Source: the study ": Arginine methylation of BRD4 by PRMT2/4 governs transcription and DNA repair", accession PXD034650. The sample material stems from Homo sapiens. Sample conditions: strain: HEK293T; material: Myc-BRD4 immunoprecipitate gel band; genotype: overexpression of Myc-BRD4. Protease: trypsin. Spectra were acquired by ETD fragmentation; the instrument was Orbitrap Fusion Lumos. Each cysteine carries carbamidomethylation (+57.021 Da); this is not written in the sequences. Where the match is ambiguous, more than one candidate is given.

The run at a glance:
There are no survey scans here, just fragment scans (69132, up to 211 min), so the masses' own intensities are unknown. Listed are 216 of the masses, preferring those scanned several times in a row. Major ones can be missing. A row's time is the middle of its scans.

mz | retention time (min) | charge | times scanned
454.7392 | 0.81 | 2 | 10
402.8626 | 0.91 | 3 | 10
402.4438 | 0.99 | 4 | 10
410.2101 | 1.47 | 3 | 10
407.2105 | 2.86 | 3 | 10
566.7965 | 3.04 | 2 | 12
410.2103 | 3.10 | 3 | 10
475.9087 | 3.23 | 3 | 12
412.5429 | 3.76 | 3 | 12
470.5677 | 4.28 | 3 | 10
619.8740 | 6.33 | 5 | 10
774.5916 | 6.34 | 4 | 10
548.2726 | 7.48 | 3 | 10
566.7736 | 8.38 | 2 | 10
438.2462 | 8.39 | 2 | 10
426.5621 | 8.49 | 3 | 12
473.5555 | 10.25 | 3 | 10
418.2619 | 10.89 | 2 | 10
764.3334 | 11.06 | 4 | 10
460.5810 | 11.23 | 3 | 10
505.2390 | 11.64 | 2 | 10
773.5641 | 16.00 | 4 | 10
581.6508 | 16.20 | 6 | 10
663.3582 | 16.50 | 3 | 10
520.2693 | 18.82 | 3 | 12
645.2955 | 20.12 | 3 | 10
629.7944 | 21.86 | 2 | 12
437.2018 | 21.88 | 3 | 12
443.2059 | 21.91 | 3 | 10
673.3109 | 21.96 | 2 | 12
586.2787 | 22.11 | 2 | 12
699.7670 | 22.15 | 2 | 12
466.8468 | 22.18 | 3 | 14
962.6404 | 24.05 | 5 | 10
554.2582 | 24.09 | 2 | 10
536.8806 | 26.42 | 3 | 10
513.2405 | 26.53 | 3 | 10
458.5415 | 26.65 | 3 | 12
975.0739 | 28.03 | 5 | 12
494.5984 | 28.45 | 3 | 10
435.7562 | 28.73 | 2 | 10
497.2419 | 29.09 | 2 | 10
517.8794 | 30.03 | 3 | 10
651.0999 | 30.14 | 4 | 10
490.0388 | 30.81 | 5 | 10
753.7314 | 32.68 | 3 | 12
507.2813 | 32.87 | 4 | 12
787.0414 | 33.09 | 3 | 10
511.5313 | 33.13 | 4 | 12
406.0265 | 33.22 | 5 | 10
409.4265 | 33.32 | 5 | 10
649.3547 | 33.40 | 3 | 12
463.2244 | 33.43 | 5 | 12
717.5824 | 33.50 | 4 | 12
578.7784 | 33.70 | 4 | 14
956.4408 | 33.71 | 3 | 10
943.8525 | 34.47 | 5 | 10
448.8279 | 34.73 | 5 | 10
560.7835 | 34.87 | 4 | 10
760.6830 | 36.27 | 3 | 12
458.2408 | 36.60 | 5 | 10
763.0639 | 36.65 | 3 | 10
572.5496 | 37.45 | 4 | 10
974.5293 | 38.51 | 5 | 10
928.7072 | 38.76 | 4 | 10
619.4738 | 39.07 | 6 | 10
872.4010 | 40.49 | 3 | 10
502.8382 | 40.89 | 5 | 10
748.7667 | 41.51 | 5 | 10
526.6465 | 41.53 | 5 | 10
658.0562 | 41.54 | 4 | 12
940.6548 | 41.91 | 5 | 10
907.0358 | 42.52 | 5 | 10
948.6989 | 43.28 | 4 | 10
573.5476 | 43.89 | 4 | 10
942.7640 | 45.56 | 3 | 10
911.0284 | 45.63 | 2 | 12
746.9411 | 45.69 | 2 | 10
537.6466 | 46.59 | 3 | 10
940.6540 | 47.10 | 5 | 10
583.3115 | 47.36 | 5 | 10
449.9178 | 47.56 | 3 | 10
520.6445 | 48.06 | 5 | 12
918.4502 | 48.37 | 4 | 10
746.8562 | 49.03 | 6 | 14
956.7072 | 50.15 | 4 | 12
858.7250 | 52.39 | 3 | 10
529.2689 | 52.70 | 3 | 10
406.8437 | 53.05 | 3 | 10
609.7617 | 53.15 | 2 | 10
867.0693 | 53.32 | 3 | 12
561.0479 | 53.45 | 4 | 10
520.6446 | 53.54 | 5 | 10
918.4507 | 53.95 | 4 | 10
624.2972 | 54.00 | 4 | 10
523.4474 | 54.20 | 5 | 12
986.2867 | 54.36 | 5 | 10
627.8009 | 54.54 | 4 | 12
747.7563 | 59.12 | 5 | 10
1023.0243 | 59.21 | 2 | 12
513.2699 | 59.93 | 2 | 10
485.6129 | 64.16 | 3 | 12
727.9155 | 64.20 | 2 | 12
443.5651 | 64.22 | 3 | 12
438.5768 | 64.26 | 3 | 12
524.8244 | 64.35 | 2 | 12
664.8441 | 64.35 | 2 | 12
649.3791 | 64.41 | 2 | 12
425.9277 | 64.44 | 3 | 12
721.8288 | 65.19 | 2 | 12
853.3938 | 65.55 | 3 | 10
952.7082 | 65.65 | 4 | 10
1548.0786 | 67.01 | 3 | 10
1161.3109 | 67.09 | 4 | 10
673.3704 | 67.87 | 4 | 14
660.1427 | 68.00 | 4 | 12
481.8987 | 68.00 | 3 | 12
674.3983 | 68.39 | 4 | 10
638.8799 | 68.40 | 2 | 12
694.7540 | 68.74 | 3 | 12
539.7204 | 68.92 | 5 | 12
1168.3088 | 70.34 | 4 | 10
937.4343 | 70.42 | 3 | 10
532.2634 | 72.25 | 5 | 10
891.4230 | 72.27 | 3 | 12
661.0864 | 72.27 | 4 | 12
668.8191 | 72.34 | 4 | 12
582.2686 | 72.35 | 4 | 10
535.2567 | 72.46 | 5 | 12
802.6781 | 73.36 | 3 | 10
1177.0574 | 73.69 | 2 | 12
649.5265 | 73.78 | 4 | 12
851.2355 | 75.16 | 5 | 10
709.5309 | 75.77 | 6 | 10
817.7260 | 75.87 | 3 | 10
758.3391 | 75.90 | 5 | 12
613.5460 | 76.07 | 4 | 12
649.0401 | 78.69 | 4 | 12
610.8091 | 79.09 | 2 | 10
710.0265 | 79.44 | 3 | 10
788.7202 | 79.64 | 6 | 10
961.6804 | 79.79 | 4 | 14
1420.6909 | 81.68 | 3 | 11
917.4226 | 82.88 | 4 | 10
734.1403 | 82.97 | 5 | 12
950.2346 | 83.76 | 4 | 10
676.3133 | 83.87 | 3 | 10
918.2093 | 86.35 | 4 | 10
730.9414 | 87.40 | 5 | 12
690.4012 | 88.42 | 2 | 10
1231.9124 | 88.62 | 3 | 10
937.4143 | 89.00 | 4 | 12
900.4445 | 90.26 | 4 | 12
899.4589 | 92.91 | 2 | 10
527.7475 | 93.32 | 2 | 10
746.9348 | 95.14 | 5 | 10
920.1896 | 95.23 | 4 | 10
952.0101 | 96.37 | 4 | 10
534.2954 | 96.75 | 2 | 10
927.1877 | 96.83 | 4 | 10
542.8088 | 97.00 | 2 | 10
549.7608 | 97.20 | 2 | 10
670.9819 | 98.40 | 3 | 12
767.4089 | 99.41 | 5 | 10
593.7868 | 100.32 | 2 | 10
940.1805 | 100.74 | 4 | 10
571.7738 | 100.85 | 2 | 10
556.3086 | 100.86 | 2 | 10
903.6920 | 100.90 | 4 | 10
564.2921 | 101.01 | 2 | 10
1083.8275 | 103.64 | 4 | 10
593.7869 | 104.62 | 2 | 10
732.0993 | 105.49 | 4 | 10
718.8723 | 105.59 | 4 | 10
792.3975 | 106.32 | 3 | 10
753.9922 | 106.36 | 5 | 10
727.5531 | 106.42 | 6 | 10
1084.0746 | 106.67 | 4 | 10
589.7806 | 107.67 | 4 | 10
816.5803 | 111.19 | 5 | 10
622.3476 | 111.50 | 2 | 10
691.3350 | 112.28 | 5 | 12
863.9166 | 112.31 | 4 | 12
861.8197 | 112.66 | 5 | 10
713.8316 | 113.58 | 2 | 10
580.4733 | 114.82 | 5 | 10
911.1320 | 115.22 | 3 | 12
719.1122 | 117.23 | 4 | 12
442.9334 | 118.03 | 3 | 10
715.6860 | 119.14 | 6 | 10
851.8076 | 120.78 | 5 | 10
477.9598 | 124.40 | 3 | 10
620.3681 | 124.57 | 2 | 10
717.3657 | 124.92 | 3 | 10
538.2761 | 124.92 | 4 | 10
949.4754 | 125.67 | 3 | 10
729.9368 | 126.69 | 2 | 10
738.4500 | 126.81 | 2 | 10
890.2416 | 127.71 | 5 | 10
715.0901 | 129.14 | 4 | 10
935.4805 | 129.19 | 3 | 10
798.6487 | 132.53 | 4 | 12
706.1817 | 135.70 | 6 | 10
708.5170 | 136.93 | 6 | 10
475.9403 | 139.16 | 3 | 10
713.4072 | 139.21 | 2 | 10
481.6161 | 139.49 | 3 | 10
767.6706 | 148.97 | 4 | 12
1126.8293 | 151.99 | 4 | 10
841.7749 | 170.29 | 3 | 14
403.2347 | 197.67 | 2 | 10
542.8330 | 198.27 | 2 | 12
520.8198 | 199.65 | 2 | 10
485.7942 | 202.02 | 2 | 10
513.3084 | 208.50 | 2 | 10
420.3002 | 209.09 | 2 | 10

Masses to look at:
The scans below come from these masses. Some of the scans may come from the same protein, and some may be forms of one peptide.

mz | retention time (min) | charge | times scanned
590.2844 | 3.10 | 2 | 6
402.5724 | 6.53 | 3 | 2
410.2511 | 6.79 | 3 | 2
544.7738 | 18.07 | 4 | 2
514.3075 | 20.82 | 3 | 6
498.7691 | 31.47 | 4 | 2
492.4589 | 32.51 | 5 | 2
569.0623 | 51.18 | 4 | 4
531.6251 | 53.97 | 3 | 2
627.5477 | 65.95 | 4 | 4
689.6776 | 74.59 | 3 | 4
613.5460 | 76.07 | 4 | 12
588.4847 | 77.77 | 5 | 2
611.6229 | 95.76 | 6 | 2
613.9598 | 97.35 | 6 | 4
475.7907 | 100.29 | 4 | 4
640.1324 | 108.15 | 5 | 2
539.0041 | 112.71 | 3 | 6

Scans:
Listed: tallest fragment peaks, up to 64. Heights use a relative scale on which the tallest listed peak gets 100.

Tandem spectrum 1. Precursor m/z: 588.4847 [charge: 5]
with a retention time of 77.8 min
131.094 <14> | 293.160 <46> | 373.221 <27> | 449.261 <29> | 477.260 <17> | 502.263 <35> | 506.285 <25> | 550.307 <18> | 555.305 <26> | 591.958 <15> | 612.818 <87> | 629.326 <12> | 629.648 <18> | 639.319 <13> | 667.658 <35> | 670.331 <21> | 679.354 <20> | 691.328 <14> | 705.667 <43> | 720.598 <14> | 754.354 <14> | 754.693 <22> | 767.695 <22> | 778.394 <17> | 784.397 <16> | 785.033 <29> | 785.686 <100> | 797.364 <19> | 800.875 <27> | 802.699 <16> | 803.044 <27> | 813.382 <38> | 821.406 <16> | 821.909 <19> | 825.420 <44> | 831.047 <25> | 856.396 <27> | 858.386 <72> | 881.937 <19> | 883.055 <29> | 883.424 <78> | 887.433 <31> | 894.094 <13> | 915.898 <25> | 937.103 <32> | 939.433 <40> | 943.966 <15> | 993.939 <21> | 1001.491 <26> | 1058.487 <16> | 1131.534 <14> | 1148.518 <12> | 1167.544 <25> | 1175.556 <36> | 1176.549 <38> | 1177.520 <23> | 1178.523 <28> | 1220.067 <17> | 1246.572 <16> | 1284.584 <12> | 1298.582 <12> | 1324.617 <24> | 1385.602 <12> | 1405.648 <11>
Rank 1: QFRTEMEDLMSSKDDVGKSVHELEK
How sure: high
Could also be: nothing close
Assigned peaks:
131.094 <14> (z1) | 293.160 <46> (c2) | 373.221 <27> (z3) | 449.261 <29> (c3) | 477.260 <17> (z8 2+) | 502.263 <35> (z4) | 506.285 <25> (?) | 550.307 <18> (c4) | 555.305 <26> (z10 2+) | 591.958 <15> (?) | 612.818 <87> (z11 2+) | 629.326 <12> (?) | 629.648 <18> (?) | 639.319 <13> (z5) | 667.658 <35> (z18 3+) | 670.331 <21> (z12 2+) | 679.354 <20> (c5) | 691.328 <14> (?) | 705.667 <43> (c18 3+) | 720.598 <14> (?) | 754.354 <14> (z20 3+) | 754.693 <22> (z20 3+ isotope) | 767.695 <22> (c20 3+) | 778.394 <17> (?) | 784.397 <16> (?) | 785.033 <29> (?) | 785.686 <100> (?) | 797.364 <19> (z21 3+) | 800.875 <27> (c13 2+) | 802.699 <16> (?) | 803.044 <27> (?) | 813.382 <38> (c21 3+) | 821.406 <16> (z15 2+) | 821.909 <19> (z15 2+ isotope) | 825.420 <44> (z7) | 831.047 <25> (z22 3+) | 856.396 <27> (c22 3+) | 858.386 <72> (c14 2+) | 881.937 <19> (?) | 883.055 <29> (?) | 883.424 <78> (?) | 887.433 <31> (?) | 894.094 <13> (c23 3+) | 915.898 <25> (c15 2+) | 937.103 <32> (c24 3+) | 939.433 <40> (c7) | 943.966 <15> (?) | 993.939 <21> (c17 2+) | 1001.491 <26> (?) | 1058.487 <16> (?) | 1131.534 <14> (?) | 1148.518 <12> (?) | 1167.544 <25> (c9) | 1175.556 <36> (?) | 1176.549 <38> (?) | 1177.520 <23> (?) | 1178.523 <28> (?) | 1220.067 <17> (?) | 1246.572 <16> (?) | 1284.584 <12> (?) | 1298.582 <12> (c10) | 1324.617 <24> (?) | 1385.602 <12> (c11) | 1405.648 <11> (?)

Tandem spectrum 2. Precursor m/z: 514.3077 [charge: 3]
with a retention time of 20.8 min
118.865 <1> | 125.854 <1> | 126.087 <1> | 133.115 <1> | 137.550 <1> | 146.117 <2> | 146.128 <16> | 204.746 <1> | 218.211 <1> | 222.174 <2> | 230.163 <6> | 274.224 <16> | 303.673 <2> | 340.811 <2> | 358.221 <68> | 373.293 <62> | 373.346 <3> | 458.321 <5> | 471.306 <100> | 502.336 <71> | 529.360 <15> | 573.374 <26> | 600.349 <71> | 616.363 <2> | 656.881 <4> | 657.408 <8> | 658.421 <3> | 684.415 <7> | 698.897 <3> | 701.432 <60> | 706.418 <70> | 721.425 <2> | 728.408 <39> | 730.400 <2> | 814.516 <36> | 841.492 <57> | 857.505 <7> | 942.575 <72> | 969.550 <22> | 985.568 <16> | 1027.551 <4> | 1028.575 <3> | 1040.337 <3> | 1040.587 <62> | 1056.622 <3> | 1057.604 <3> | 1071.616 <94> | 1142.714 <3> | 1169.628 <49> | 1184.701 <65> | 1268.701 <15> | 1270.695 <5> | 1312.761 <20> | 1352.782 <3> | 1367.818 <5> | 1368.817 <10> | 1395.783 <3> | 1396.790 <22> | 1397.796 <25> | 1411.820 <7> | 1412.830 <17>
Rank 1: KKVEAQLQELQVK
How sure: high
Could also be: nothing close
Assigned peaks:
118.865 <1> (?) | 125.854 <1> (?) | 126.087 <1> (?) | 133.115 <1> (?) | 137.550 <1> (?) | 146.117 <2> (?) | 146.128 <16> (c1) | 204.746 <1> (?) | 218.211 <1> (?) | 222.174 <2> (?) | 230.163 <6> (z2) | 274.224 <16> (c2) | 303.673 <2> (?) | 340.811 <2> (?) | 358.221 <68> (z3) | 373.293 <62> (c3) | 373.346 <3> (?) | 458.321 <5> (?) | 471.306 <100> (z4) | 502.336 <71> (c4) | 529.360 <15> (?) | 573.374 <26> (c5) | 600.349 <71> (z5) | 616.363 <2> (y5) | 656.881 <4> (c11 2+) | 657.408 <8> (?) | 658.421 <3> (?) | 684.415 <7> (?) | 698.897 <3> (z12 2+) | 701.432 <60> (c6) | 706.418 <70> (c12 2+) | 721.425 <2> (?) | 728.408 <39> (z6) | 730.400 <2> (?) | 814.516 <36> (c7) | 841.492 <57> (z7) | 857.505 <7> (y7) | 942.575 <72> (c8) | 969.550 <22> (z8) | 985.568 <16> (y8) | 1027.551 <4> (?) | 1028.575 <3> (?) | 1040.337 <3> (?) | 1040.587 <62> (z9) | 1056.622 <3> (?) | 1057.604 <3> (?) | 1071.616 <94> (c9) | 1142.714 <3> (?) | 1169.628 <49> (z10) | 1184.701 <65> (c10) | 1268.701 <15> (z11) | 1270.695 <5> (?) | 1312.761 <20> (c11) | 1352.782 <3> (?) | 1367.818 <5> (?) | 1368.817 <10> (?) | 1395.783 <3> (?) | 1396.790 <22> (z12) | 1397.796 <25> (z12+H) | 1411.820 <7> (c12) | 1412.830 <17> (?)

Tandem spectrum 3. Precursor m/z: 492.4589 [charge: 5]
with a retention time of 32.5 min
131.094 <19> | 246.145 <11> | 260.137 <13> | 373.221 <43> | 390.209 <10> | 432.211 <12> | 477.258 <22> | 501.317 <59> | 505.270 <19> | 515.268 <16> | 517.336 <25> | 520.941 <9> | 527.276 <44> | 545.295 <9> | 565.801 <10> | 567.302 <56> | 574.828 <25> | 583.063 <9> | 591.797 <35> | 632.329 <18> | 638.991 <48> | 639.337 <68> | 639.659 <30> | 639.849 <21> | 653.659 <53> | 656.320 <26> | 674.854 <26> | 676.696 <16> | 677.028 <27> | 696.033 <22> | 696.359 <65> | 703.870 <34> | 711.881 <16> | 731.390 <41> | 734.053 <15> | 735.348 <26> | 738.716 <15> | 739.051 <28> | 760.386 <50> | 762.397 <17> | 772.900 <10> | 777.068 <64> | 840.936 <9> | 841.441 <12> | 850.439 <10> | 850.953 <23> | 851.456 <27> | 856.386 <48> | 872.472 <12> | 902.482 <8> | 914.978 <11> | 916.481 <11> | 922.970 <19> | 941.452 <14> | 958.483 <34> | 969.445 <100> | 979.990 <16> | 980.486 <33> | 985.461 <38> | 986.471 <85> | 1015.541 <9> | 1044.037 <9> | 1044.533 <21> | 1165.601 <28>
Rank 1: DLEGLSQRHEEKVAAYDKLEK
How sure: high
Could also be: nothing close
Assigned peaks:
131.094 <19> (z1) | 246.145 <11> (c2) | 260.137 <13> (z2) | 373.221 <43> (z3) | 390.209 <10> (z6 2+) | 432.211 <12> (c4) | 477.258 <22> (?) | 501.317 <59> (z4) | 505.270 <19> (?) | 515.268 <16> (z13 3+) | 517.336 <25> (y4) | 520.941 <9> (?) | 527.276 <44> (c9 2+) | 545.295 <9> (c5) | 565.801 <10> (?) | 567.302 <56> (z14 3+) | 574.828 <25> (z10 2+) | 583.063 <9> (?) | 591.797 <35> (c10 2+) | 632.329 <18> (c6) | 638.991 <48> (?) | 639.337 <68> (?) | 639.659 <30> (?) | 639.849 <21> (?) | 653.659 <53> (c17 3+) | 656.320 <26> (c11 2+) | 674.854 <26> (?) | 676.696 <16> (z17 3+) | 677.028 <27> (z17 3+ isotope) | 696.033 <22> (?) | 696.359 <65> (c18 3+) | 703.870 <34> (z12 2+) | 711.881 <16> (?) | 731.390 <41> (?) | 734.053 <15> (c19 3+) | 735.348 <26> (?) | 738.716 <15> (z19 3+) | 739.051 <28> (z19 3+ isotope) | 760.386 <50> (c7) | 762.397 <17> (?) | 772.900 <10> (?) | 777.068 <64> (c20 3+) | 840.936 <9> (c15 2+) | 841.441 <12> (c15 2+ isotope) | 850.439 <10> (z7) | 850.953 <23> (?) | 851.456 <27> (z7+H) | 856.386 <48> (?) | 872.472 <12> (?) | 902.482 <8> (?) | 914.978 <11> (?) | 916.481 <11> (c8) | 922.970 <19> (?) | 941.452 <14> (?) | 958.483 <34> (?) | 969.445 <100> (?) | 979.990 <16> (c17 2+) | 980.486 <33> (c17 2+ isotope) | 985.461 <38> (?) | 986.471 <85> (?) | 1015.541 <9> (?) | 1044.037 <9> (c18 2+) | 1044.533 <21> (c18 2+ isotope) | 1165.601 <28> (?)

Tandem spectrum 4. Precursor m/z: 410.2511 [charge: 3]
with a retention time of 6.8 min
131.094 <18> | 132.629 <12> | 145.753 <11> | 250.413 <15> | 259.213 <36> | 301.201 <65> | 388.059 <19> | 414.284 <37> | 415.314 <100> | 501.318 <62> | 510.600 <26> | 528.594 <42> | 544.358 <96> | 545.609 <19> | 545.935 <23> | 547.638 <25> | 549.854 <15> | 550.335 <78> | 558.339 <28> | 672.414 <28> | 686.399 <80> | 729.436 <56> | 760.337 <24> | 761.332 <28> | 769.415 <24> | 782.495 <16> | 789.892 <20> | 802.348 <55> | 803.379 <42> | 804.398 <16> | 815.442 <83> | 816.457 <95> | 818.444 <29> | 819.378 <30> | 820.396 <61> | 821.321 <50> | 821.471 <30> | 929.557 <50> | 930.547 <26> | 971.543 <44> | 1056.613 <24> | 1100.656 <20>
Rank 1: KLREQGSLLGK
How sure: high
Could also be: nothing close
Assigned peaks:
131.094 <18> (z1) | 132.629 <12> (?) | 145.753 <11> (?) | 250.413 <15> (?) | 259.213 <36> (c2) | 301.201 <65> (z3) | 388.059 <19> (?) | 414.284 <37> (z4) | 415.314 <100> (c3) | 501.318 <62> (z5) | 510.600 <26> (?) | 528.594 <42> (?) | 544.358 <96> (c4) | 545.609 <19> (?) | 545.935 <23> (?) | 547.638 <25> (?) | 549.854 <15> (?) | 550.335 <78> (c10 2+) | 558.339 <28> (z6) | 672.414 <28> (c5) | 686.399 <80> (z7) | 729.436 <56> (c6) | 760.337 <24> (?) | 761.332 <28> (?) | 769.415 <24> (?) | 782.495 <16> (?) | 789.892 <20> (?) | 802.348 <55> (?) | 803.379 <42> (?) | 804.398 <16> (?) | 815.442 <83> (z8) | 816.457 <95> (?) | 818.444 <29> (?) | 819.378 <30> (?) | 820.396 <61> (?) | 821.321 <50> (?) | 821.471 <30> (?) | 929.557 <50> (c8) | 930.547 <26> (?) | 971.543 <44> (z9) | 1056.613 <24> (?) | 1100.656 <20> (?)

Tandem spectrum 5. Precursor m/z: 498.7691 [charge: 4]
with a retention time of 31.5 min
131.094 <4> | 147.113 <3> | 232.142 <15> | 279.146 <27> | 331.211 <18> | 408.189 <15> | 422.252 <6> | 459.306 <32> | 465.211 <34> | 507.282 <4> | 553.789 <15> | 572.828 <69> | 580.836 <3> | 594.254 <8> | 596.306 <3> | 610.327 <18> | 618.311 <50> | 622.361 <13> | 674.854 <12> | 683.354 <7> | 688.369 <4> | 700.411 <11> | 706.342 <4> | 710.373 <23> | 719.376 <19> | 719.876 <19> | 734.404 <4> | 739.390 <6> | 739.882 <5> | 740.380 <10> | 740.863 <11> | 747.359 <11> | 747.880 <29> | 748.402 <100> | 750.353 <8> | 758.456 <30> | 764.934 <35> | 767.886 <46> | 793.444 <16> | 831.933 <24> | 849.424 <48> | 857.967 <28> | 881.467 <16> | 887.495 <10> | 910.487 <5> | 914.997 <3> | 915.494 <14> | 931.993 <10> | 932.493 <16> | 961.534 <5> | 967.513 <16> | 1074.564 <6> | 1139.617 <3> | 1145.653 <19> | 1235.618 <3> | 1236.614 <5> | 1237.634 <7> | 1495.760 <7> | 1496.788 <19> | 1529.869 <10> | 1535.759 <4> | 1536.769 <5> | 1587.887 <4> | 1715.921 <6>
Rank 1: FNEGERVRTELADKVTK
How sure: high
Could also be: nothing close
Assigned peaks:
131.094 <4> (z1) | 147.113 <3> (y1) | 232.142 <15> (z2) | 279.146 <27> (c2) | 331.211 <18> (z3) | 408.189 <15> (c3) | 422.252 <6> (?) | 459.306 <32> (z4) | 465.211 <34> (c4) | 507.282 <4> (?) | 553.789 <15> (c9 2+) | 572.828 <69> (z10 2+) | 580.836 <3> (?) | 594.254 <8> (c5) | 596.306 <3> (?) | 610.327 <18> (z16 3+) | 618.311 <50> (c10 2+) | 622.361 <13> (z11 2+) | 674.854 <12> (c11 2+) | 683.354 <7> (?) | 688.369 <4> (?) | 700.411 <11> (z12 2+) | 706.342 <4> (?) | 710.373 <23> (c12 2+) | 719.376 <19> (?) | 719.876 <19> (?) | 734.404 <4> (?) | 739.390 <6> (?) | 739.882 <5> (?) | 740.380 <10> (?) | 740.863 <11> (?) | 747.359 <11> (?) | 747.880 <29> (?) | 748.402 <100> (?) | 750.353 <8> (c6) | 758.456 <30> (z7) | 764.934 <35> (z13 2+) | 767.886 <46> (c13 2+) | 793.444 <16> (z14 2+) | 831.933 <24> (c14 2+) | 849.424 <48> (c7) | 857.967 <28> (z15 2+) | 881.467 <16> (c15 2+) | 887.495 <10> (z8) | 910.487 <5> (?) | 914.997 <3> (z16 2+) | 915.494 <14> (?) | 931.993 <10> (c16 2+) | 932.493 <16> (c16 2+ isotope) | 961.534 <5> (?) | 967.513 <16> (?) | 1074.564 <6> (?) | 1139.617 <3> (?) | 1145.653 <19> (z10+H) | 1235.618 <3> (c10) | 1236.614 <5> (c10 isotope) | 1237.634 <7> (?) | 1495.760 <7> (?) | 1496.788 <19> (?) | 1529.869 <10> (z13+H) | 1535.759 <4> (?) | 1536.769 <5> (?) | 1587.887 <4> (?) | 1715.921 <6> (?)

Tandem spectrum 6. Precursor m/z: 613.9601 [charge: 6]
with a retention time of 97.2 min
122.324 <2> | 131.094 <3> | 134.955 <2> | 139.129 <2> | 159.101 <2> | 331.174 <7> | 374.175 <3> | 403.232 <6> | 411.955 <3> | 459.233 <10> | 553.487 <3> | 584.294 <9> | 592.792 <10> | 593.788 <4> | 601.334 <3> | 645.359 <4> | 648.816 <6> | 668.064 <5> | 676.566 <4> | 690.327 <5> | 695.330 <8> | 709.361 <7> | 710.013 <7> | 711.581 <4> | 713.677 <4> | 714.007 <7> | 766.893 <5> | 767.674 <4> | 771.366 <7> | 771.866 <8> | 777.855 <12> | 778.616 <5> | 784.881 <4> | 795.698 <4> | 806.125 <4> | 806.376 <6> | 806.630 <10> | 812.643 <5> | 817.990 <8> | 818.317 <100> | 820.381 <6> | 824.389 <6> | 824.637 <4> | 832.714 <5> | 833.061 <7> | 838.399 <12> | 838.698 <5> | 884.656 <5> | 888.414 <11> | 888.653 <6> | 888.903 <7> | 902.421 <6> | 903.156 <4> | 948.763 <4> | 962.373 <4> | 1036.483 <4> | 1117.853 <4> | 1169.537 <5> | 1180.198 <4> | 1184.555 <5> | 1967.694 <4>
Rank 1: KQELEEICHDLEARVEEEEER[+14.0157]CQHLQAEK
How sure: fairly high
Could also be: nothing close
Assigned peaks:
122.324 <2> (?) | 131.094 <3> (z1) | 134.955 <2> (?) | 139.129 <2> (?) | 159.101 <2> (?) | 331.174 <7> (z3) | 374.175 <3> (?) | 403.232 <6> (c3) | 411.955 <3> (?) | 459.233 <10> (z4) | 553.487 <3> (?) | 584.294 <9> (z9 2+) | 592.792 <10> (c9 2+) | 593.788 <4> (?) | 601.334 <3> (?) | 645.359 <4> (c5) | 648.816 <6> (z10 2+) | 668.064 <5> (?) | 676.566 <4> (?) | 690.327 <5> (?) | 695.330 <8> (?) | 709.361 <7> (?) | 710.013 <7> (?) | 711.581 <4> (?) | 713.677 <4> (z17 3+) | 714.007 <7> (z17 3+ isotope) | 766.893 <5> (?) | 767.674 <4> (?) | 771.366 <7> (c12 2+) | 771.866 <8> (c12 2+ isotope) | 777.855 <12> (z12 2+) | 778.616 <5> (?) | 784.881 <4> (?) | 795.698 <4> (?) | 806.125 <4> (?) | 806.376 <6> (?) | 806.630 <10> (?) | 812.643 <5> (?) | 817.990 <8> (?) | 818.317 <100> (?) | 820.381 <6> (?) | 824.389 <6> (?) | 824.637 <4> (?) | 832.714 <5> (z20 3+) | 833.061 <7> (?) | 838.399 <12> (c20 3+) | 838.698 <5> (?) | 884.656 <5> (?) | 888.414 <11> (?) | 888.653 <6> (?) | 888.903 <7> (?) | 902.421 <6> (?) | 903.156 <4> (?) | 948.763 <4> (?) | 962.373 <4> (?) | 1036.483 <4> (?) | 1117.853 <4> (?) | 1169.537 <5> (?) | 1180.198 <4> (?) | 1184.555 <5> (c9) | 1967.694 <4> (?)

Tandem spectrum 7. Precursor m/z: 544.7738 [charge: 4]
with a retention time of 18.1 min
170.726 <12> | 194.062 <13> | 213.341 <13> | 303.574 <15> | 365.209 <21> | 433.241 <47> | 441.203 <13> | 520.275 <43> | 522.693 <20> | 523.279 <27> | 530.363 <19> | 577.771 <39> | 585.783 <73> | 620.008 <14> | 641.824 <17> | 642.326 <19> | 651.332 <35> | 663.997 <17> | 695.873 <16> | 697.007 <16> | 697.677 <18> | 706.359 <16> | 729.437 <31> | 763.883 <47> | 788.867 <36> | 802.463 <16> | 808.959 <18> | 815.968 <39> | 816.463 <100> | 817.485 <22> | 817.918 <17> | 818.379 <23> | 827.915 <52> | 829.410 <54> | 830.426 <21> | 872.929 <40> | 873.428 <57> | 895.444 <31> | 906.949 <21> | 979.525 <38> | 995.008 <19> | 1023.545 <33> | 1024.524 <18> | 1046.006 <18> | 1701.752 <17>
Rank 1: ATDKSFVEKVM[+15.9949]QEQGTHPK
How sure: fairly high
Could also be: nothing close
Assigned peaks:
170.726 <12> (?) | 194.062 <13> (?) | 213.341 <13> (?) | 303.574 <15> (?) | 365.209 <21> (z3) | 433.241 <47> (c4) | 441.203 <13> (?) | 520.275 <43> (c5) | 522.693 <20> (?) | 523.279 <27> (z5) | 530.363 <19> (?) | 577.771 <39> (z10 2+) | 585.783 <73> (?) | 620.008 <14> (?) | 641.824 <17> (z11 2+) | 642.326 <19> (z11 2+ isotope) | 651.332 <35> (z6) | 663.997 <17> (?) | 695.873 <16> (?) | 697.007 <16> (z18 3+) | 697.677 <18> (?) | 706.359 <16> (?) | 729.437 <31> (?) | 763.883 <47> (c13 2+) | 788.867 <36> (?) | 802.463 <16> (?) | 808.959 <18> (?) | 815.968 <39> (?) | 816.463 <100> (?) | 817.485 <22> (?) | 817.918 <17> (?) | 818.379 <23> (?) | 827.915 <52> (c14 2+) | 829.410 <54> (z14 2+) | 830.426 <21> (?) | 872.929 <40> (z15 2+) | 873.428 <57> (z15 2+ isotope) | 895.444 <31> (c8) | 906.949 <21> (c16 2+) | 979.525 <38> (?) | 995.008 <19> (?) | 1023.545 <33> (c9) | 1024.524 <18> (?) | 1046.006 <18> (?) | 1701.752 <17> (?)

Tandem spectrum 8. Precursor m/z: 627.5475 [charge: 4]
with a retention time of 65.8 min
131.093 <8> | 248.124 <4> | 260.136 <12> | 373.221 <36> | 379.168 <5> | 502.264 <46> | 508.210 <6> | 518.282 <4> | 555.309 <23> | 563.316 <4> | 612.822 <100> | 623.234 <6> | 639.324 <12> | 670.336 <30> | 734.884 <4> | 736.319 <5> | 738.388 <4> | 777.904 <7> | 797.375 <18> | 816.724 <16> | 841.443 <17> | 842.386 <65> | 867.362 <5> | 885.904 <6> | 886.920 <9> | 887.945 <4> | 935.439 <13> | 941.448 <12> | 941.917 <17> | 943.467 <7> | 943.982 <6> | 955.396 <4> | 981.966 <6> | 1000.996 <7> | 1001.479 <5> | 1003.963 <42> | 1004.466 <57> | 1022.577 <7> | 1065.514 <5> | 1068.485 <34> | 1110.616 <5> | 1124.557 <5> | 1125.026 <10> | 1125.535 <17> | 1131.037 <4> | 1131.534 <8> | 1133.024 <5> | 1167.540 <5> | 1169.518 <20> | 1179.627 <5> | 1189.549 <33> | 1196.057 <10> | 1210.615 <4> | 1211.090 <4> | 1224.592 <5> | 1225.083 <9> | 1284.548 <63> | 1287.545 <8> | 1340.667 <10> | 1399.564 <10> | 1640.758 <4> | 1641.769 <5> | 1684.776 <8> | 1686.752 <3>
Against scan 1, the neutral mass is about 431.23 Da lighter. Recurring here: that scan's z1, z3, z4, z5, z10 2+, z11 2+, z12 2+ and z21 3+. Shifted by that mass: that scan's c5 to 248.124 (c2 here), c7 to 508.210 (c4 here), c9 to 736.319 (c6 here), c10 to 867.362 (c7 here).
Rank 1: TEMEDLMSSKDDVGKSVHELEK
How sure: high
Could also be: nothing close
Assigned peaks:
131.093 <8> (z1) | 248.124 <4> (c2) | 260.136 <12> (z2) | 373.221 <36> (z3) | 379.168 <5> (c3) | 502.264 <46> (z4) | 508.210 <6> (c4) | 518.282 <4> (y4) | 555.309 <23> (z10 2+) | 563.316 <4> (?) | 612.822 <100> (z11 2+) | 623.234 <6> (c5) | 639.324 <12> (z5) | 670.336 <30> (z12 2+) | 734.884 <4> (?) | 736.319 <5> (c6) | 738.388 <4> (z6) | 777.904 <7> (z14 2+) | 797.375 <18> (z21 3+) | 816.724 <16> (?) | 841.443 <17> (y7) | 842.386 <65> (c15 2+) | 867.362 <5> (c7) | 885.904 <6> (c16 2+) | 886.920 <9> (?) | 887.945 <4> (?) | 935.439 <13> (c17 2+) | 941.448 <12> (?) | 941.917 <17> (?) | 943.467 <7> (z17 2+) | 943.982 <6> (?) | 955.396 <4> (?) | 981.966 <6> (?) | 1000.996 <7> (z18 2+) | 1001.479 <5> (?) | 1003.963 <42> (c18 2+) | 1004.466 <57> (c18 2+ isotope) | 1022.577 <7> (?) | 1065.514 <5> (z19 2+) | 1068.485 <34> (c19 2+) | 1110.616 <5> (z10+H) | 1124.557 <5> (?) | 1125.026 <10> (c20 2+) | 1125.535 <17> (c20 2+ isotope) | 1131.037 <4> (z20 2+) | 1131.534 <8> (z20 2+ isotope) | 1133.024 <5> (?) | 1167.540 <5> (?) | 1169.518 <20> (c10) | 1179.627 <5> (?) | 1189.549 <33> (c21 2+) | 1196.057 <10> (?) | 1210.615 <4> (?) | 1211.090 <4> (?) | 1224.592 <5> (?) | 1225.083 <9> (?) | 1284.548 <63> (c11) | 1287.545 <8> (?) | 1340.667 <10> (z12+H) | 1399.564 <10> (c12) | 1640.758 <4> (?) | 1641.769 <5> (?) | 1684.776 <8> (?) | 1686.752 <3> (?)

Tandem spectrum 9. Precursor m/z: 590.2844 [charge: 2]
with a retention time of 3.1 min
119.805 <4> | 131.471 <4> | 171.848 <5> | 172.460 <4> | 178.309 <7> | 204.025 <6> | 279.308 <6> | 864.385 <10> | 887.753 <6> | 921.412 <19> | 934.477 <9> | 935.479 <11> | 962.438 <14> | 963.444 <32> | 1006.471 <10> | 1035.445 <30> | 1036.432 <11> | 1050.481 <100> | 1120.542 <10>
Rank 1: unassigned

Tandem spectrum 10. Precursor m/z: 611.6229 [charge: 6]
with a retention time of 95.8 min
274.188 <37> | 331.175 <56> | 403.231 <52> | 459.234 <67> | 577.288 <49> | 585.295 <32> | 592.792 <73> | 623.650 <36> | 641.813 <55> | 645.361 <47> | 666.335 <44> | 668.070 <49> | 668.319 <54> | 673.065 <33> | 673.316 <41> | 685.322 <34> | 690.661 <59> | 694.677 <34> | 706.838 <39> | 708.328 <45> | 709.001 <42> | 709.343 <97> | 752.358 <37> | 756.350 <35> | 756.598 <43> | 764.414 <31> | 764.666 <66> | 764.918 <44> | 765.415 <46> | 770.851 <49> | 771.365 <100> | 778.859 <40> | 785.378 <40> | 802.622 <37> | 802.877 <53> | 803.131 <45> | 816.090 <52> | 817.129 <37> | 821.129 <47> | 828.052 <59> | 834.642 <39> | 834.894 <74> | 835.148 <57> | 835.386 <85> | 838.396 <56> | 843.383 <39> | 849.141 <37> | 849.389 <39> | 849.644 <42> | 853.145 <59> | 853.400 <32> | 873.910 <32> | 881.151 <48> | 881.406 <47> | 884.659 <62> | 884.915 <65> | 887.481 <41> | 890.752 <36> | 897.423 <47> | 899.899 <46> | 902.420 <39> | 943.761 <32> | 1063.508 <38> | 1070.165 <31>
Against scan 6, the neutral mass is about 14.02 Da lighter. Recurring here: scan 6's c3, c5, c9 2+, c12 2+, c20 3+, z3 and z4. Moved by the same mass, divided by the ion's charge: that scan's z9 2+ to 577.288, z10 2+ to 641.813, z12 2+ to 770.851, z17 3+ to 709.001, z20 3+ to 828.052.
Rank 1: KQELEEICHDLEARVEEEEERCQHLQAEK
How sure: high
Could also be: nothing close
Assigned peaks:
274.188 <37> (c2) | 331.175 <56> (z3) | 403.231 <52> (c3) | 459.234 <67> (z4) | 577.288 <49> (z9 2+) | 585.295 <32> (?) | 592.792 <73> (c9 2+) | 623.650 <36> (?) | 641.813 <55> (z10 2+) | 645.361 <47> (c5) | 666.335 <44> (c16 3+) | 668.070 <49> (?) | 668.319 <54> (?) | 673.065 <33> (?) | 673.316 <41> (?) | 685.322 <34> (z16 3+) | 690.661 <59> (?) | 694.677 <34> (?) | 706.838 <39> (c11 2+) | 708.328 <45> (?) | 709.001 <42> (z17 3+) | 709.343 <97> (c17 3+) | 752.358 <37> (c18 3+) | 756.350 <35> (?) | 756.598 <43> (?) | 764.414 <31> (?) | 764.666 <66> (?) | 764.918 <44> (?) | 765.415 <46> (?) | 770.851 <49> (z12 2+) | 771.365 <100> (c12 2+) | 778.859 <40> (?) | 785.378 <40> (?) | 802.622 <37> (?) | 802.877 <53> (?) | 803.131 <45> (?) | 816.090 <52> (?) | 817.129 <37> (?) | 821.129 <47> (?) | 828.052 <59> (z20 3+) | 834.642 <39> (?) | 834.894 <74> (?) | 835.148 <57> (?) | 835.386 <85> (z13 2+) | 838.396 <56> (c20 3+) | 843.383 <39> (?) | 849.141 <37> (?) | 849.389 <39> (?) | 849.644 <42> (?) | 853.145 <59> (?) | 853.400 <32> (?) | 873.910 <32> (?) | 881.151 <48> (?) | 881.406 <47> (?) | 884.659 <62> (?) | 884.915 <65> (?) | 887.481 <41> (c7) | 890.752 <36> (?) | 897.423 <47> (?) | 899.899 <46> (z14 2+) | 902.420 <39> (?) | 943.761 <32> (c22 3+) | 1063.508 <38> (c17 2+) | 1070.165 <31> (?)

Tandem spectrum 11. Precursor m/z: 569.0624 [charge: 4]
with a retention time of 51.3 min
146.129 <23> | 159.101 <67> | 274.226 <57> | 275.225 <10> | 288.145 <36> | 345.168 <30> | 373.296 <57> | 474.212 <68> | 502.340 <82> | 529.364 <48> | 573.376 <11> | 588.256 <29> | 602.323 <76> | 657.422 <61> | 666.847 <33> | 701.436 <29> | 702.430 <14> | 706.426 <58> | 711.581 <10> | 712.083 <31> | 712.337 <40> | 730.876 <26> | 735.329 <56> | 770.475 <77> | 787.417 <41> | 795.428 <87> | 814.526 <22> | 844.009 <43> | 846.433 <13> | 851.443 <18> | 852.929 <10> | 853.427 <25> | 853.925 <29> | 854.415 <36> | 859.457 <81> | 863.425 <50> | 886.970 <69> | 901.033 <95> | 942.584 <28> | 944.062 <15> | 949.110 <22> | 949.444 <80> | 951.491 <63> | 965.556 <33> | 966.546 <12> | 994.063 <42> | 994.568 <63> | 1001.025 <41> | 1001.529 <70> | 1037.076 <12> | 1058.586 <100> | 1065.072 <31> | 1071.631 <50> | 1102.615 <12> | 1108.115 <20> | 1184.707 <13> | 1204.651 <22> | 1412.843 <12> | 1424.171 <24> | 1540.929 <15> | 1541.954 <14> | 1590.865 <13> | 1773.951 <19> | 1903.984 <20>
Against scan 2, the neutral mass is about 732.32 Da heavier. Shared peaks include that scan's c4, c5, c6, c7, c8, c9, c10 and c12 2+. Moved by the same mass, divided by the ion's charge: that scan's z12 2+ to 1065.072 (z18 2+ here).
Rank 1: KKVEAQLQELQVKFNEGER
How sure: high
Could also be: nothing close
Assigned peaks:
146.129 <23> (c1) | 159.101 <67> (z1) | 274.226 <57> (c2) | 275.225 <10> (?) | 288.145 <36> (z2) | 345.168 <30> (z3) | 373.296 <57> (c3) | 474.212 <68> (z4) | 502.340 <82> (c4) | 529.364 <48> (?) | 573.376 <11> (c5) | 588.256 <29> (z5) | 602.323 <76> (z10 2+) | 657.422 <61> (?) | 666.847 <33> (z11 2+) | 701.436 <29> (c6) | 702.430 <14> (?) | 706.426 <58> (c12 2+) | 711.581 <10> (?) | 712.083 <31> (?) | 712.337 <40> (?) | 730.876 <26> (z12 2+) | 735.329 <56> (z6) | 770.475 <77> (c13 2+) | 787.417 <41> (z13 2+) | 795.428 <87> (?) | 814.526 <22> (c7) | 844.009 <43> (c14 2+) | 846.433 <13> (?) | 851.443 <18> (z14 2+) | 852.929 <10> (?) | 853.427 <25> (?) | 853.925 <29> (?) | 854.415 <36> (?) | 859.457 <81> (?) | 863.425 <50> (z7) | 886.970 <69> (z15 2+) | 901.033 <95> (c15 2+) | 942.584 <28> (c8) | 944.062 <15> (?) | 949.110 <22> (?) | 949.444 <80> (?) | 951.491 <63> (z16 2+) | 965.556 <33> (c16 2+) | 966.546 <12> (?) | 994.063 <42> (c17 2+) | 994.568 <63> (c17 2+ isotope) | 1001.025 <41> (z17 2+) | 1001.529 <70> (z17 2+ isotope) | 1037.076 <12> (?) | 1058.586 <100> (c18 2+) | 1065.072 <31> (z18 2+) | 1071.631 <50> (c9) | 1102.615 <12> (?) | 1108.115 <20> (?) | 1184.707 <13> (c10) | 1204.651 <22> (z10+H) | 1412.843 <12> (?) | 1424.171 <24> (?) | 1540.929 <15> (?) | 1541.954 <14> (?) | 1590.865 <13> (?) | 1773.951 <19> (?) | 1903.984 <20> (?)

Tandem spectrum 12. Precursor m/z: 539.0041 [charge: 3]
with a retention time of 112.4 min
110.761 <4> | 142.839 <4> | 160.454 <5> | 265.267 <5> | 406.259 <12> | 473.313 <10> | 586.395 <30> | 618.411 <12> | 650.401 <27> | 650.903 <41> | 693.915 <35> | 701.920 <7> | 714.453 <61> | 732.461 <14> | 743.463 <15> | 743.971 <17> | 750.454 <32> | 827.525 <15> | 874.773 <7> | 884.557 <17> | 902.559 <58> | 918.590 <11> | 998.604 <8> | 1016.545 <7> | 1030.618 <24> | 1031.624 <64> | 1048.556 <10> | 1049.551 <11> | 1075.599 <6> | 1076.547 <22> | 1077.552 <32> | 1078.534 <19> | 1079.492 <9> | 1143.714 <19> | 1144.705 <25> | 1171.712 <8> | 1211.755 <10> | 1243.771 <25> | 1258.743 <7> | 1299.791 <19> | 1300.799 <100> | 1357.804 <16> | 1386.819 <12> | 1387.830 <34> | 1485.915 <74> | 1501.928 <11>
Rank 1: VISGVLQLGNIVFKK
How sure: high
Could also be: nothing close
Assigned peaks:
110.761 <4> (?) | 142.839 <4> (?) | 160.454 <5> (?) | 265.267 <5> (?) | 406.259 <12> (z3) | 473.313 <10> (c5) | 586.395 <30> (c6) | 618.411 <12> (z5) | 650.401 <27> (z12 2+) | 650.903 <41> (z12 2+ isotope) | 693.915 <35> (z13 2+) | 701.920 <7> (?) | 714.453 <61> (c7) | 732.461 <14> (z6) | 743.463 <15> (c14 2+) | 743.971 <17> (c14 2+ isotope) | 750.454 <32> (z14 2+) | 827.525 <15> (c8) | 874.773 <7> (?) | 884.557 <17> (c9) | 902.559 <58> (z8) | 918.590 <11> (?) | 998.604 <8> (c10) | 1016.545 <7> (?) | 1030.618 <24> (z9) | 1031.624 <64> (z9+H) | 1048.556 <10> (?) | 1049.551 <11> (?) | 1075.599 <6> (?) | 1076.547 <22> (?) | 1077.552 <32> (?) | 1078.534 <19> (?) | 1079.492 <9> (?) | 1143.714 <19> (z10) | 1144.705 <25> (z10+H) | 1171.712 <8> (?) | 1211.755 <10> (?) | 1243.771 <25> (z11+H) | 1258.743 <7> (?) | 1299.791 <19> (z12) | 1300.799 <100> (z12+H) | 1357.804 <16> (c13) | 1386.819 <12> (z13) | 1387.830 <34> (z13+H) | 1485.915 <74> (c14) | 1501.928 <11> (?)

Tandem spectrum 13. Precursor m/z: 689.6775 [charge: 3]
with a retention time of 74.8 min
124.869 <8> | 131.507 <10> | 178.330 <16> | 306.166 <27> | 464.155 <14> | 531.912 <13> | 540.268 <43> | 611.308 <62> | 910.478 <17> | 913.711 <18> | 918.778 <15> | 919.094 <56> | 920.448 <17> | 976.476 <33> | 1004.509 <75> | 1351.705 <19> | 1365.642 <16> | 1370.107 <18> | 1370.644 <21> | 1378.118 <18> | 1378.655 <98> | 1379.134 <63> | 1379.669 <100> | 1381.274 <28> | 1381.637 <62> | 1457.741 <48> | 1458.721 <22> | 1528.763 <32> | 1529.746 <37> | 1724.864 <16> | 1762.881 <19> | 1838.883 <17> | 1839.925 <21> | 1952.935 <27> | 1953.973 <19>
Rank 1: VNEISVEVDSDPRAAYFR
How sure: low
Could also be: nothing close
Assigned peaks:
124.869 <8> (?) | 131.507 <10> (?) | 178.330 <16> (?) | 306.166 <27> (z2) | 464.155 <14> (?) | 531.912 <13> (?) | 540.268 <43> (z4) | 611.308 <62> (z5) | 910.478 <17> (?) | 913.711 <18> (?) | 918.778 <15> (?) | 919.094 <56> (?) | 920.448 <17> (?) | 976.476 <33> (z17 2+) | 1004.509 <75> (?) | 1351.705 <19> (?) | 1365.642 <16> (?) | 1370.107 <18> (?) | 1370.644 <21> (?) | 1378.118 <18> (?) | 1378.655 <98> (?) | 1379.134 <63> (?) | 1379.669 <100> (?) | 1381.274 <28> (?) | 1381.637 <62> (?) | 1457.741 <48> (c13) | 1458.721 <22> (?) | 1528.763 <32> (c14) | 1529.746 <37> (?) | 1724.864 <16> (y15) | 1762.881 <19> (c16) | 1838.883 <17> (?) | 1839.925 <21> (?) | 1952.935 <27> (z17+H) | 1953.973 <19> (?)

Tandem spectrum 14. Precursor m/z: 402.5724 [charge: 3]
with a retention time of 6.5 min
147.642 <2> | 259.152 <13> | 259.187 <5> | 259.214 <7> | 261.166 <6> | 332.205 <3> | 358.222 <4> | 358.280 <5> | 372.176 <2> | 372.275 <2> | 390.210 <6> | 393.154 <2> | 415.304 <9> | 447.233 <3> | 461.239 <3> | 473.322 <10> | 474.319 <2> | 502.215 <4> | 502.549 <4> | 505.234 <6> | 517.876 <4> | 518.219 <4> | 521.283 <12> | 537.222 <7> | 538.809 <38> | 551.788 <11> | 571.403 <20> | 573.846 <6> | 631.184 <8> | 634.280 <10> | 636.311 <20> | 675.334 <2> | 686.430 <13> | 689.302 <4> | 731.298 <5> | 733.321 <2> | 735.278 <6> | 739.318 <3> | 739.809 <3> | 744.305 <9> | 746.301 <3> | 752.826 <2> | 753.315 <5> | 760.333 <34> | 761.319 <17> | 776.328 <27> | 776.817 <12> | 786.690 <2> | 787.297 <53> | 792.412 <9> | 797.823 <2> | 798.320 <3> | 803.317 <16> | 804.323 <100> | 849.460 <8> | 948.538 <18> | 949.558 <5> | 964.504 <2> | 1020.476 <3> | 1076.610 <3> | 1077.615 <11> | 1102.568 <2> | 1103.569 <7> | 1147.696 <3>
Rank 1: IKVGRDYVQK
How sure: high
Could also be: nothing close
Assigned peaks:
147.642 <2> (?) | 259.152 <13> (z2) | 259.187 <5> (?) | 259.214 <7> (c2) | 261.166 <6> (?) | 332.205 <3> (?) | 358.222 <4> (z3) | 358.280 <5> (c3) | 372.176 <2> (?) | 372.275 <2> (?) | 390.210 <6> (?) | 393.154 <2> (?) | 415.304 <9> (c4) | 447.233 <3> (?) | 461.239 <3> (?) | 473.322 <10> (?) | 474.319 <2> (?) | 502.215 <4> (?) | 502.549 <4> (?) | 505.234 <6> (?) | 517.876 <4> (?) | 518.219 <4> (?) | 521.283 <12> (z4) | 537.222 <7> (?) | 538.809 <38> (c9 2+) | 551.788 <11> (?) | 571.403 <20> (c5) | 573.846 <6> (?) | 631.184 <8> (?) | 634.280 <10> (?) | 636.311 <20> (z5) | 675.334 <2> (?) | 686.430 <13> (c6) | 689.302 <4> (?) | 731.298 <5> (?) | 733.321 <2> (?) | 735.278 <6> (?) | 739.318 <3> (?) | 739.809 <3> (?) | 744.305 <9> (?) | 746.301 <3> (?) | 752.826 <2> (?) | 753.315 <5> (?) | 760.333 <34> (?) | 761.319 <17> (?) | 776.328 <27> (?) | 776.817 <12> (?) | 786.690 <2> (?) | 787.297 <53> (?) | 792.412 <9> (z6) | 797.823 <2> (?) | 798.320 <3> (?) | 803.317 <16> (?) | 804.323 <100> (?) | 849.460 <8> (?) | 948.538 <18> (?) | 949.558 <5> (?) | 964.504 <2> (?) | 1020.476 <3> (?) | 1076.610 <3> (c9) | 1077.615 <11> (?) | 1102.568 <2> (?) | 1103.569 <7> (?) | 1147.696 <3> (?)

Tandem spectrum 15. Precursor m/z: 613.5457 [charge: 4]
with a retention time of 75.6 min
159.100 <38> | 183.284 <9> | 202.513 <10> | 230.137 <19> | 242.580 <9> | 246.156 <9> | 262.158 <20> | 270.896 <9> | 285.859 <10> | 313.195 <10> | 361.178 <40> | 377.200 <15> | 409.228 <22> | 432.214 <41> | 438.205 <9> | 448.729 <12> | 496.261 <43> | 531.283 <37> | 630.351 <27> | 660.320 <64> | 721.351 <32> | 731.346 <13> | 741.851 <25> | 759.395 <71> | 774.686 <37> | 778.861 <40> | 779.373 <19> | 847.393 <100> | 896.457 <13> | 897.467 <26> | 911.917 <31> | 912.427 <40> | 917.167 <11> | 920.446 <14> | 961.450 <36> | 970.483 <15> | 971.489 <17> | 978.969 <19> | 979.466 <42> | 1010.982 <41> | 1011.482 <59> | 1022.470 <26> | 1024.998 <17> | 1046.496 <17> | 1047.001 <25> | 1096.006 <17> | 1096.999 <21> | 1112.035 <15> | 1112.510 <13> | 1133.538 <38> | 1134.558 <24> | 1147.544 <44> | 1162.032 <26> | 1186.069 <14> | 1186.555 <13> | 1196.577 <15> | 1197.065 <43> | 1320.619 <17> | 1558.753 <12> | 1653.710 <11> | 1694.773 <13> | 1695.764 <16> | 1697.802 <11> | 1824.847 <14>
Rank 1: [+42.0106]-MAAAAVGAGHGAGGPGAASSSGGAREGAR
How sure: fairly high
Could also be: nothing close
Assigned peaks:
159.100 <38> (z1) | 183.284 <9> (?) | 202.513 <10> (?) | 230.137 <19> (z2) | 242.580 <9> (?) | 246.156 <9> (y2) | 262.158 <20> (?) | 270.896 <9> (?) | 285.859 <10> (?) | 313.195 <10> (?) | 361.178 <40> (?) | 377.200 <15> (?) | 409.228 <22> (?) | 432.214 <41> (?) | 438.205 <9> (?) | 448.729 <12> (c10 2+) | 496.261 <43> (?) | 531.283 <37> (?) | 630.351 <27> (?) | 660.320 <64> (?) | 721.351 <32> (?) | 731.346 <13> (?) | 741.851 <25> (?) | 759.395 <71> (c9) | 774.686 <37> (?) | 778.861 <40> (z19 2+) | 779.373 <19> (?) | 847.393 <100> (z20 2+) | 896.457 <13> (c10) | 897.467 <26> (?) | 911.917 <31> (?) | 912.427 <40> (?) | 917.167 <11> (?) | 920.446 <14> (?) | 961.450 <36> (?) | 970.483 <15> (?) | 971.489 <17> (?) | 978.969 <19> (?) | 979.466 <42> (?) | 1010.982 <41> (?) | 1011.482 <59> (?) | 1022.470 <26> (?) | 1024.998 <17> (z25 2+) | 1046.496 <17> (?) | 1047.001 <25> (?) | 1096.006 <17> (z27 2+) | 1096.999 <21> (?) | 1112.035 <15> (c27 2+) | 1112.510 <13> (?) | 1133.538 <38> (?) | 1134.558 <24> (?) | 1147.544 <44> (c28 2+) | 1162.032 <26> (?) | 1186.069 <14> (?) | 1186.555 <13> (?) | 1196.577 <15> (?) | 1197.065 <43> (?) | 1320.619 <17> (?) | 1558.753 <12> (?) | 1653.710 <11> (?) | 1694.773 <13> (c21-H) | 1695.764 <16> (c21) | 1697.802 <11> (?) | 1824.847 <14> (?)

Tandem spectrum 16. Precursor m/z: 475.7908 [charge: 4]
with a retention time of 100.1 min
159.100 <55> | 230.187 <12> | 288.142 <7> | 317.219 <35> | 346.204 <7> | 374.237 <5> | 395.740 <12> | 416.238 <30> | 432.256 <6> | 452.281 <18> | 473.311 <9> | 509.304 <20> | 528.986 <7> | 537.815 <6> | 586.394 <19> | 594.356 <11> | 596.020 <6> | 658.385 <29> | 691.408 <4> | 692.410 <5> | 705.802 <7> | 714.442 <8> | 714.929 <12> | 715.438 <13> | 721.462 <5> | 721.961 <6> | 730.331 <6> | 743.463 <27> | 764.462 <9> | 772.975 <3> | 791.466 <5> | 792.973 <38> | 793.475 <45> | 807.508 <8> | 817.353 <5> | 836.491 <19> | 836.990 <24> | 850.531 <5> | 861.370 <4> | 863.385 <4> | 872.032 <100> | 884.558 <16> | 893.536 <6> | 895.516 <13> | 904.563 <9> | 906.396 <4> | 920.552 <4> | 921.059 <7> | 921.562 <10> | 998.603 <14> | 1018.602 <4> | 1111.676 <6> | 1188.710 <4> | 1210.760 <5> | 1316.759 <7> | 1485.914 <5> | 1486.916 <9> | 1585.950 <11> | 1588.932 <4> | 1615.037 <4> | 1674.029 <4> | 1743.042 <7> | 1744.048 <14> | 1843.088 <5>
Compared with scan 12, this peptide measures about 285.14 Da heavier. Recurring here: that scan's c5, c6, c9, c10, c14 and c14 2+. Shifted by that mass, divided by the ion's charge: that scan's z3 to 691.408 (z5 here), z12 2+ to 792.973 (z14 2+ here), z13 2+ to 836.491 (z15 2+ here).
Rank 1: VISGVLQLGNIVFKKER
How sure: high
Could also be: nothing close
Assigned peaks:
159.100 <55> (z1) | 230.187 <12> (c2) | 288.142 <7> (z2) | 317.219 <35> (c3) | 346.204 <7> (z5 2+) | 374.237 <5> (c4) | 395.740 <12> (z6 2+) | 416.238 <30> (z3) | 432.256 <6> (y3) | 452.281 <18> (z7 2+) | 473.311 <9> (c5) | 509.304 <20> (z8 2+) | 528.986 <7> (z14 3+) | 537.815 <6> (z9 2+) | 586.394 <19> (c6) | 594.356 <11> (z10 2+) | 596.020 <6> (?) | 658.385 <29> (z11 2+) | 691.408 <4> (z5) | 692.410 <5> (z5+H) | 705.802 <7> (?) | 714.442 <8> (?) | 714.929 <12> (z12 2+) | 715.438 <13> (?) | 721.462 <5> (?) | 721.961 <6> (?) | 730.331 <6> (?) | 743.463 <27> (c14 2+) | 764.462 <9> (z13 2+) | 772.975 <3> (?) | 791.466 <5> (?) | 792.973 <38> (z14 2+) | 793.475 <45> (z14 2+ isotope) | 807.508 <8> (c15 2+) | 817.353 <5> (?) | 836.491 <19> (z15 2+) | 836.990 <24> (z15 2+ isotope) | 850.531 <5> (?) | 861.370 <4> (?) | 863.385 <4> (?) | 872.032 <100> (c16 2+) | 884.558 <16> (c9) | 893.536 <6> (?) | 895.516 <13> (?) | 904.563 <9> (z7+H) | 906.396 <4> (?) | 920.552 <4> (?) | 921.059 <7> (?) | 921.562 <10> (?) | 998.603 <14> (c10) | 1018.602 <4> (z8+H) | 1111.676 <6> (c11) | 1188.710 <4> (z10+H) | 1210.760 <5> (c12) | 1316.759 <7> (?) | 1485.914 <5> (c14) | 1486.916 <9> (?) | 1585.950 <11> (z14+H) | 1588.932 <4> (?) | 1615.037 <4> (?) | 1674.029 <4> (?) | 1743.042 <7> (c16) | 1744.048 <14> (c16 isotope) | 1843.088 <5> (?)

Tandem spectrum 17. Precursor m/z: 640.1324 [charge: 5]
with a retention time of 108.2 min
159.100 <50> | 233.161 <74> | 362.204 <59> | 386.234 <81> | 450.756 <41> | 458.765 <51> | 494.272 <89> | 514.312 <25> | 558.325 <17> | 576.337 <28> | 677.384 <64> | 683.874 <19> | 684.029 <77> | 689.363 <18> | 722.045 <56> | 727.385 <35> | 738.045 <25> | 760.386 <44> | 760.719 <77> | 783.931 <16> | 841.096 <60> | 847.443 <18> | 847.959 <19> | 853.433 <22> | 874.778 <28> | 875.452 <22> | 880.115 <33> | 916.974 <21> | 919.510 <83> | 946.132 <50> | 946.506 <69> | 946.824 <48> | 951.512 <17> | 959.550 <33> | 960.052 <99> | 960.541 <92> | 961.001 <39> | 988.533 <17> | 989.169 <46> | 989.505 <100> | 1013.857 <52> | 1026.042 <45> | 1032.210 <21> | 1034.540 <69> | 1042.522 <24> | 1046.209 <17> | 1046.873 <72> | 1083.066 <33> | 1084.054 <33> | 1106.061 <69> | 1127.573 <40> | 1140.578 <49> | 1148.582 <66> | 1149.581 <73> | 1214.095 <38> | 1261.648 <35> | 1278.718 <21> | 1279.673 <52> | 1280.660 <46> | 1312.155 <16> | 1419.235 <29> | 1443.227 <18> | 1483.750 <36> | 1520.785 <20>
Rank 1: SKELTTEIDNNIEQISSYKSEITELRR
How sure: high
Could also be: nothing close
Assigned peaks:
159.100 <50> (z1) | 233.161 <74> (c2) | 362.204 <59> (c3) | 386.234 <81> (z6 2+) | 450.756 <41> (z7 2+) | 458.765 <51> (?) | 494.272 <89> (z8 2+) | 514.312 <25> (?) | 558.325 <17> (z9 2+) | 576.337 <28> (c5) | 677.384 <64> (c6) | 683.874 <19> (?) | 684.029 <77> (z17 3+) | 689.363 <18> (?) | 722.045 <56> (z18 3+) | 727.385 <35> (?) | 738.045 <25> (?) | 760.386 <44> (z19 3+) | 760.719 <77> (z19 3+ isotope) | 783.931 <16> (?) | 841.096 <60> (z21 3+) | 847.443 <18> (?) | 847.959 <19> (?) | 853.433 <22> (?) | 874.778 <28> (z22 3+) | 875.452 <22> (?) | 880.115 <33> (?) | 916.974 <21> (c16 2+) | 919.510 <83> (c8) | 946.132 <50> (?) | 946.506 <69> (?) | 946.824 <48> (?) | 951.512 <17> (?) | 959.550 <33> (?) | 960.052 <99> (?) | 960.541 <92> (?) | 961.001 <39> (?) | 988.533 <17> (?) | 989.169 <46> (z25 3+) | 989.505 <100> (z25 3+ isotope) | 1013.857 <52> (c26 3+) | 1026.042 <45> (?) | 1032.210 <21> (?) | 1034.540 <69> (c9) | 1042.522 <24> (?) | 1046.209 <17> (?) | 1046.873 <72> (?) | 1083.066 <33> (?) | 1084.054 <33> (?) | 1106.061 <69> (c19 2+) | 1127.573 <40> (?) | 1140.578 <49> (?) | 1148.582 <66> (c10) | 1149.581 <73> (c20 2+) | 1214.095 <38> (c21 2+) | 1261.648 <35> (?) | 1278.718 <21> (?) | 1279.673 <52> (?) | 1280.660 <46> (?) | 1312.155 <16> (?) | 1419.235 <29> (?) | 1443.227 <18> (?) | 1483.750 <36> (?) | 1520.785 <20> (?)

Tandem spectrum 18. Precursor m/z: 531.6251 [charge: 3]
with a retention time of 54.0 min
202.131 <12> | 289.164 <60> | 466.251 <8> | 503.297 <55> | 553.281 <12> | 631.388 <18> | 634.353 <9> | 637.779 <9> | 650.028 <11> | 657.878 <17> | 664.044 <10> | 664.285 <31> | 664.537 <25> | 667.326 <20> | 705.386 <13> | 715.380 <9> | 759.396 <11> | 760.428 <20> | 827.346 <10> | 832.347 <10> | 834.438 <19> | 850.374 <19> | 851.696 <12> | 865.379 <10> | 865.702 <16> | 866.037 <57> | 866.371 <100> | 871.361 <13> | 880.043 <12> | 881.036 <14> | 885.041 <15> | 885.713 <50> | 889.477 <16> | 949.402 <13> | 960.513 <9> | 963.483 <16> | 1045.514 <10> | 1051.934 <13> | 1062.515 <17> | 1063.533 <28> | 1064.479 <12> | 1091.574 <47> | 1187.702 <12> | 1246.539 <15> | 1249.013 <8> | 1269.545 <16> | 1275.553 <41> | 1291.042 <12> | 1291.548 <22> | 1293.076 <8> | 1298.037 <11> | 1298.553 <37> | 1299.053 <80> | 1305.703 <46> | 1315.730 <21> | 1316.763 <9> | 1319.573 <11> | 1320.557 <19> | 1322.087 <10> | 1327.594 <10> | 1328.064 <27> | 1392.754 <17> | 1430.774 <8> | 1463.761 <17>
Rank 1: FDQLLAEEKTISAK
How sure: high
Could also be: nothing close
Assigned peaks:
202.131 <12> (z2) | 289.164 <60> (z3) | 466.251 <8> (?) | 503.297 <55> (z5) | 553.281 <12> (?) | 631.388 <18> (z6) | 634.353 <9> (c5) | 637.779 <9> (?) | 650.028 <11> (?) | 657.878 <17> (z12 2+) | 664.044 <10> (?) | 664.285 <31> (?) | 664.537 <25> (?) | 667.326 <20> (?) | 705.386 <13> (c6) | 715.380 <9> (z13 2+) | 759.396 <11> (?) | 760.428 <20> (z7) | 827.346 <10> (?) | 832.347 <10> (?) | 834.438 <19> (c7) | 850.374 <19> (?) | 851.696 <12> (?) | 865.379 <10> (?) | 865.702 <16> (?) | 866.037 <57> (?) | 866.371 <100> (?) | 871.361 <13> (?) | 880.043 <12> (?) | 881.036 <14> (?) | 885.041 <15> (?) | 885.713 <50> (?) | 889.477 <16> (z8) | 949.402 <13> (?) | 960.513 <9> (z9) | 963.483 <16> (c8) | 1045.514 <10> (?) | 1051.934 <13> (?) | 1062.515 <17> (?) | 1063.533 <28> (?) | 1064.479 <12> (?) | 1091.574 <47> (c9) | 1187.702 <12> (?) | 1246.539 <15> (?) | 1249.013 <8> (?) | 1269.545 <16> (?) | 1275.553 <41> (?) | 1291.042 <12> (?) | 1291.548 <22> (?) | 1293.076 <8> (?) | 1298.037 <11> (?) | 1298.553 <37> (?) | 1299.053 <80> (?) | 1305.703 <46> (c11) | 1315.730 <21> (?) | 1316.763 <9> (?) | 1319.573 <11> (?) | 1320.557 <19> (?) | 1322.087 <10> (?) | 1327.594 <10> (?) | 1328.064 <27> (?) | 1392.754 <17> (c12) | 1430.774 <8> (z13+H) | 1463.761 <17> (c13)

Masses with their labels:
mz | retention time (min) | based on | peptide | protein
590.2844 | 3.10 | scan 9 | unassigned | -
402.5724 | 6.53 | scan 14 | IKVGRDYVQK | MYH9 (or a close relative)
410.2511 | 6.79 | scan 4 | KLREQGSLLGK | CAD
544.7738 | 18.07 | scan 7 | ATDKSFVEKVM[+15.9949]QEQGTHPK | MYH9
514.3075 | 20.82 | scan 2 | KKVEAQLQELQVK | MYH9
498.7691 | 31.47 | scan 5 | FNEGERVRTELADKVTK | MYH9
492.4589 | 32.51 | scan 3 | DLEGLSQRHEEKVAAYDKLEK | MYH9
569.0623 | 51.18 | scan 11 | KKVEAQLQELQVKFNEGER | MYH9
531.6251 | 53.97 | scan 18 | FDQLLAEEKTISAK | MYH9
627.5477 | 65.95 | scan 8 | TEMEDLMSSKDDVGKSVHELEK | MYH9
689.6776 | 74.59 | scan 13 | VNEISVEVDSDPRAAYFR (uncertain) | CAD, if the peptide is right
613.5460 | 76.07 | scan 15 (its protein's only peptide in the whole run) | [+42.0106]-MAAAAVGAGHGAGGPGAASSSGGAREGAR | SLC35E1 (rests on one peptide)
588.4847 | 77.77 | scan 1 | QFRTEMEDLMSSKDDVGKSVHELEK | MYH9
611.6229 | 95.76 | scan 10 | KQELEEICHDLEARVEEEEERCQHLQAEK | MYH9
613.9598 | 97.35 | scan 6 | KQELEEICHDLEARVEEEEER[+14.0157]CQHLQAEK | MYH9
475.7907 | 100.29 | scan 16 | VISGVLQLGNIVFKKER | MYH9
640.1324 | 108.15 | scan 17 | SKELTTEIDNNIEQISSYKSEITELRR | KRT10 (or a close relative), a contaminant
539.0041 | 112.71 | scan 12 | VISGVLQLGNIVFKK | MYH9

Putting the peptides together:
- Scans 1, 2, 3, 5, 6, 7, 8, 10, 11, 12, 14, 16 and 18: 12 peptides of Myosin-9 (MYH9, P35579). These scans cover residues 342-358, 394-403, 537-555, 910-938, 1248-1277, 1393-1413, 1446-1459 and 1501-1525 of its 1960 residues. 1 of the peptides could also come from a close relative.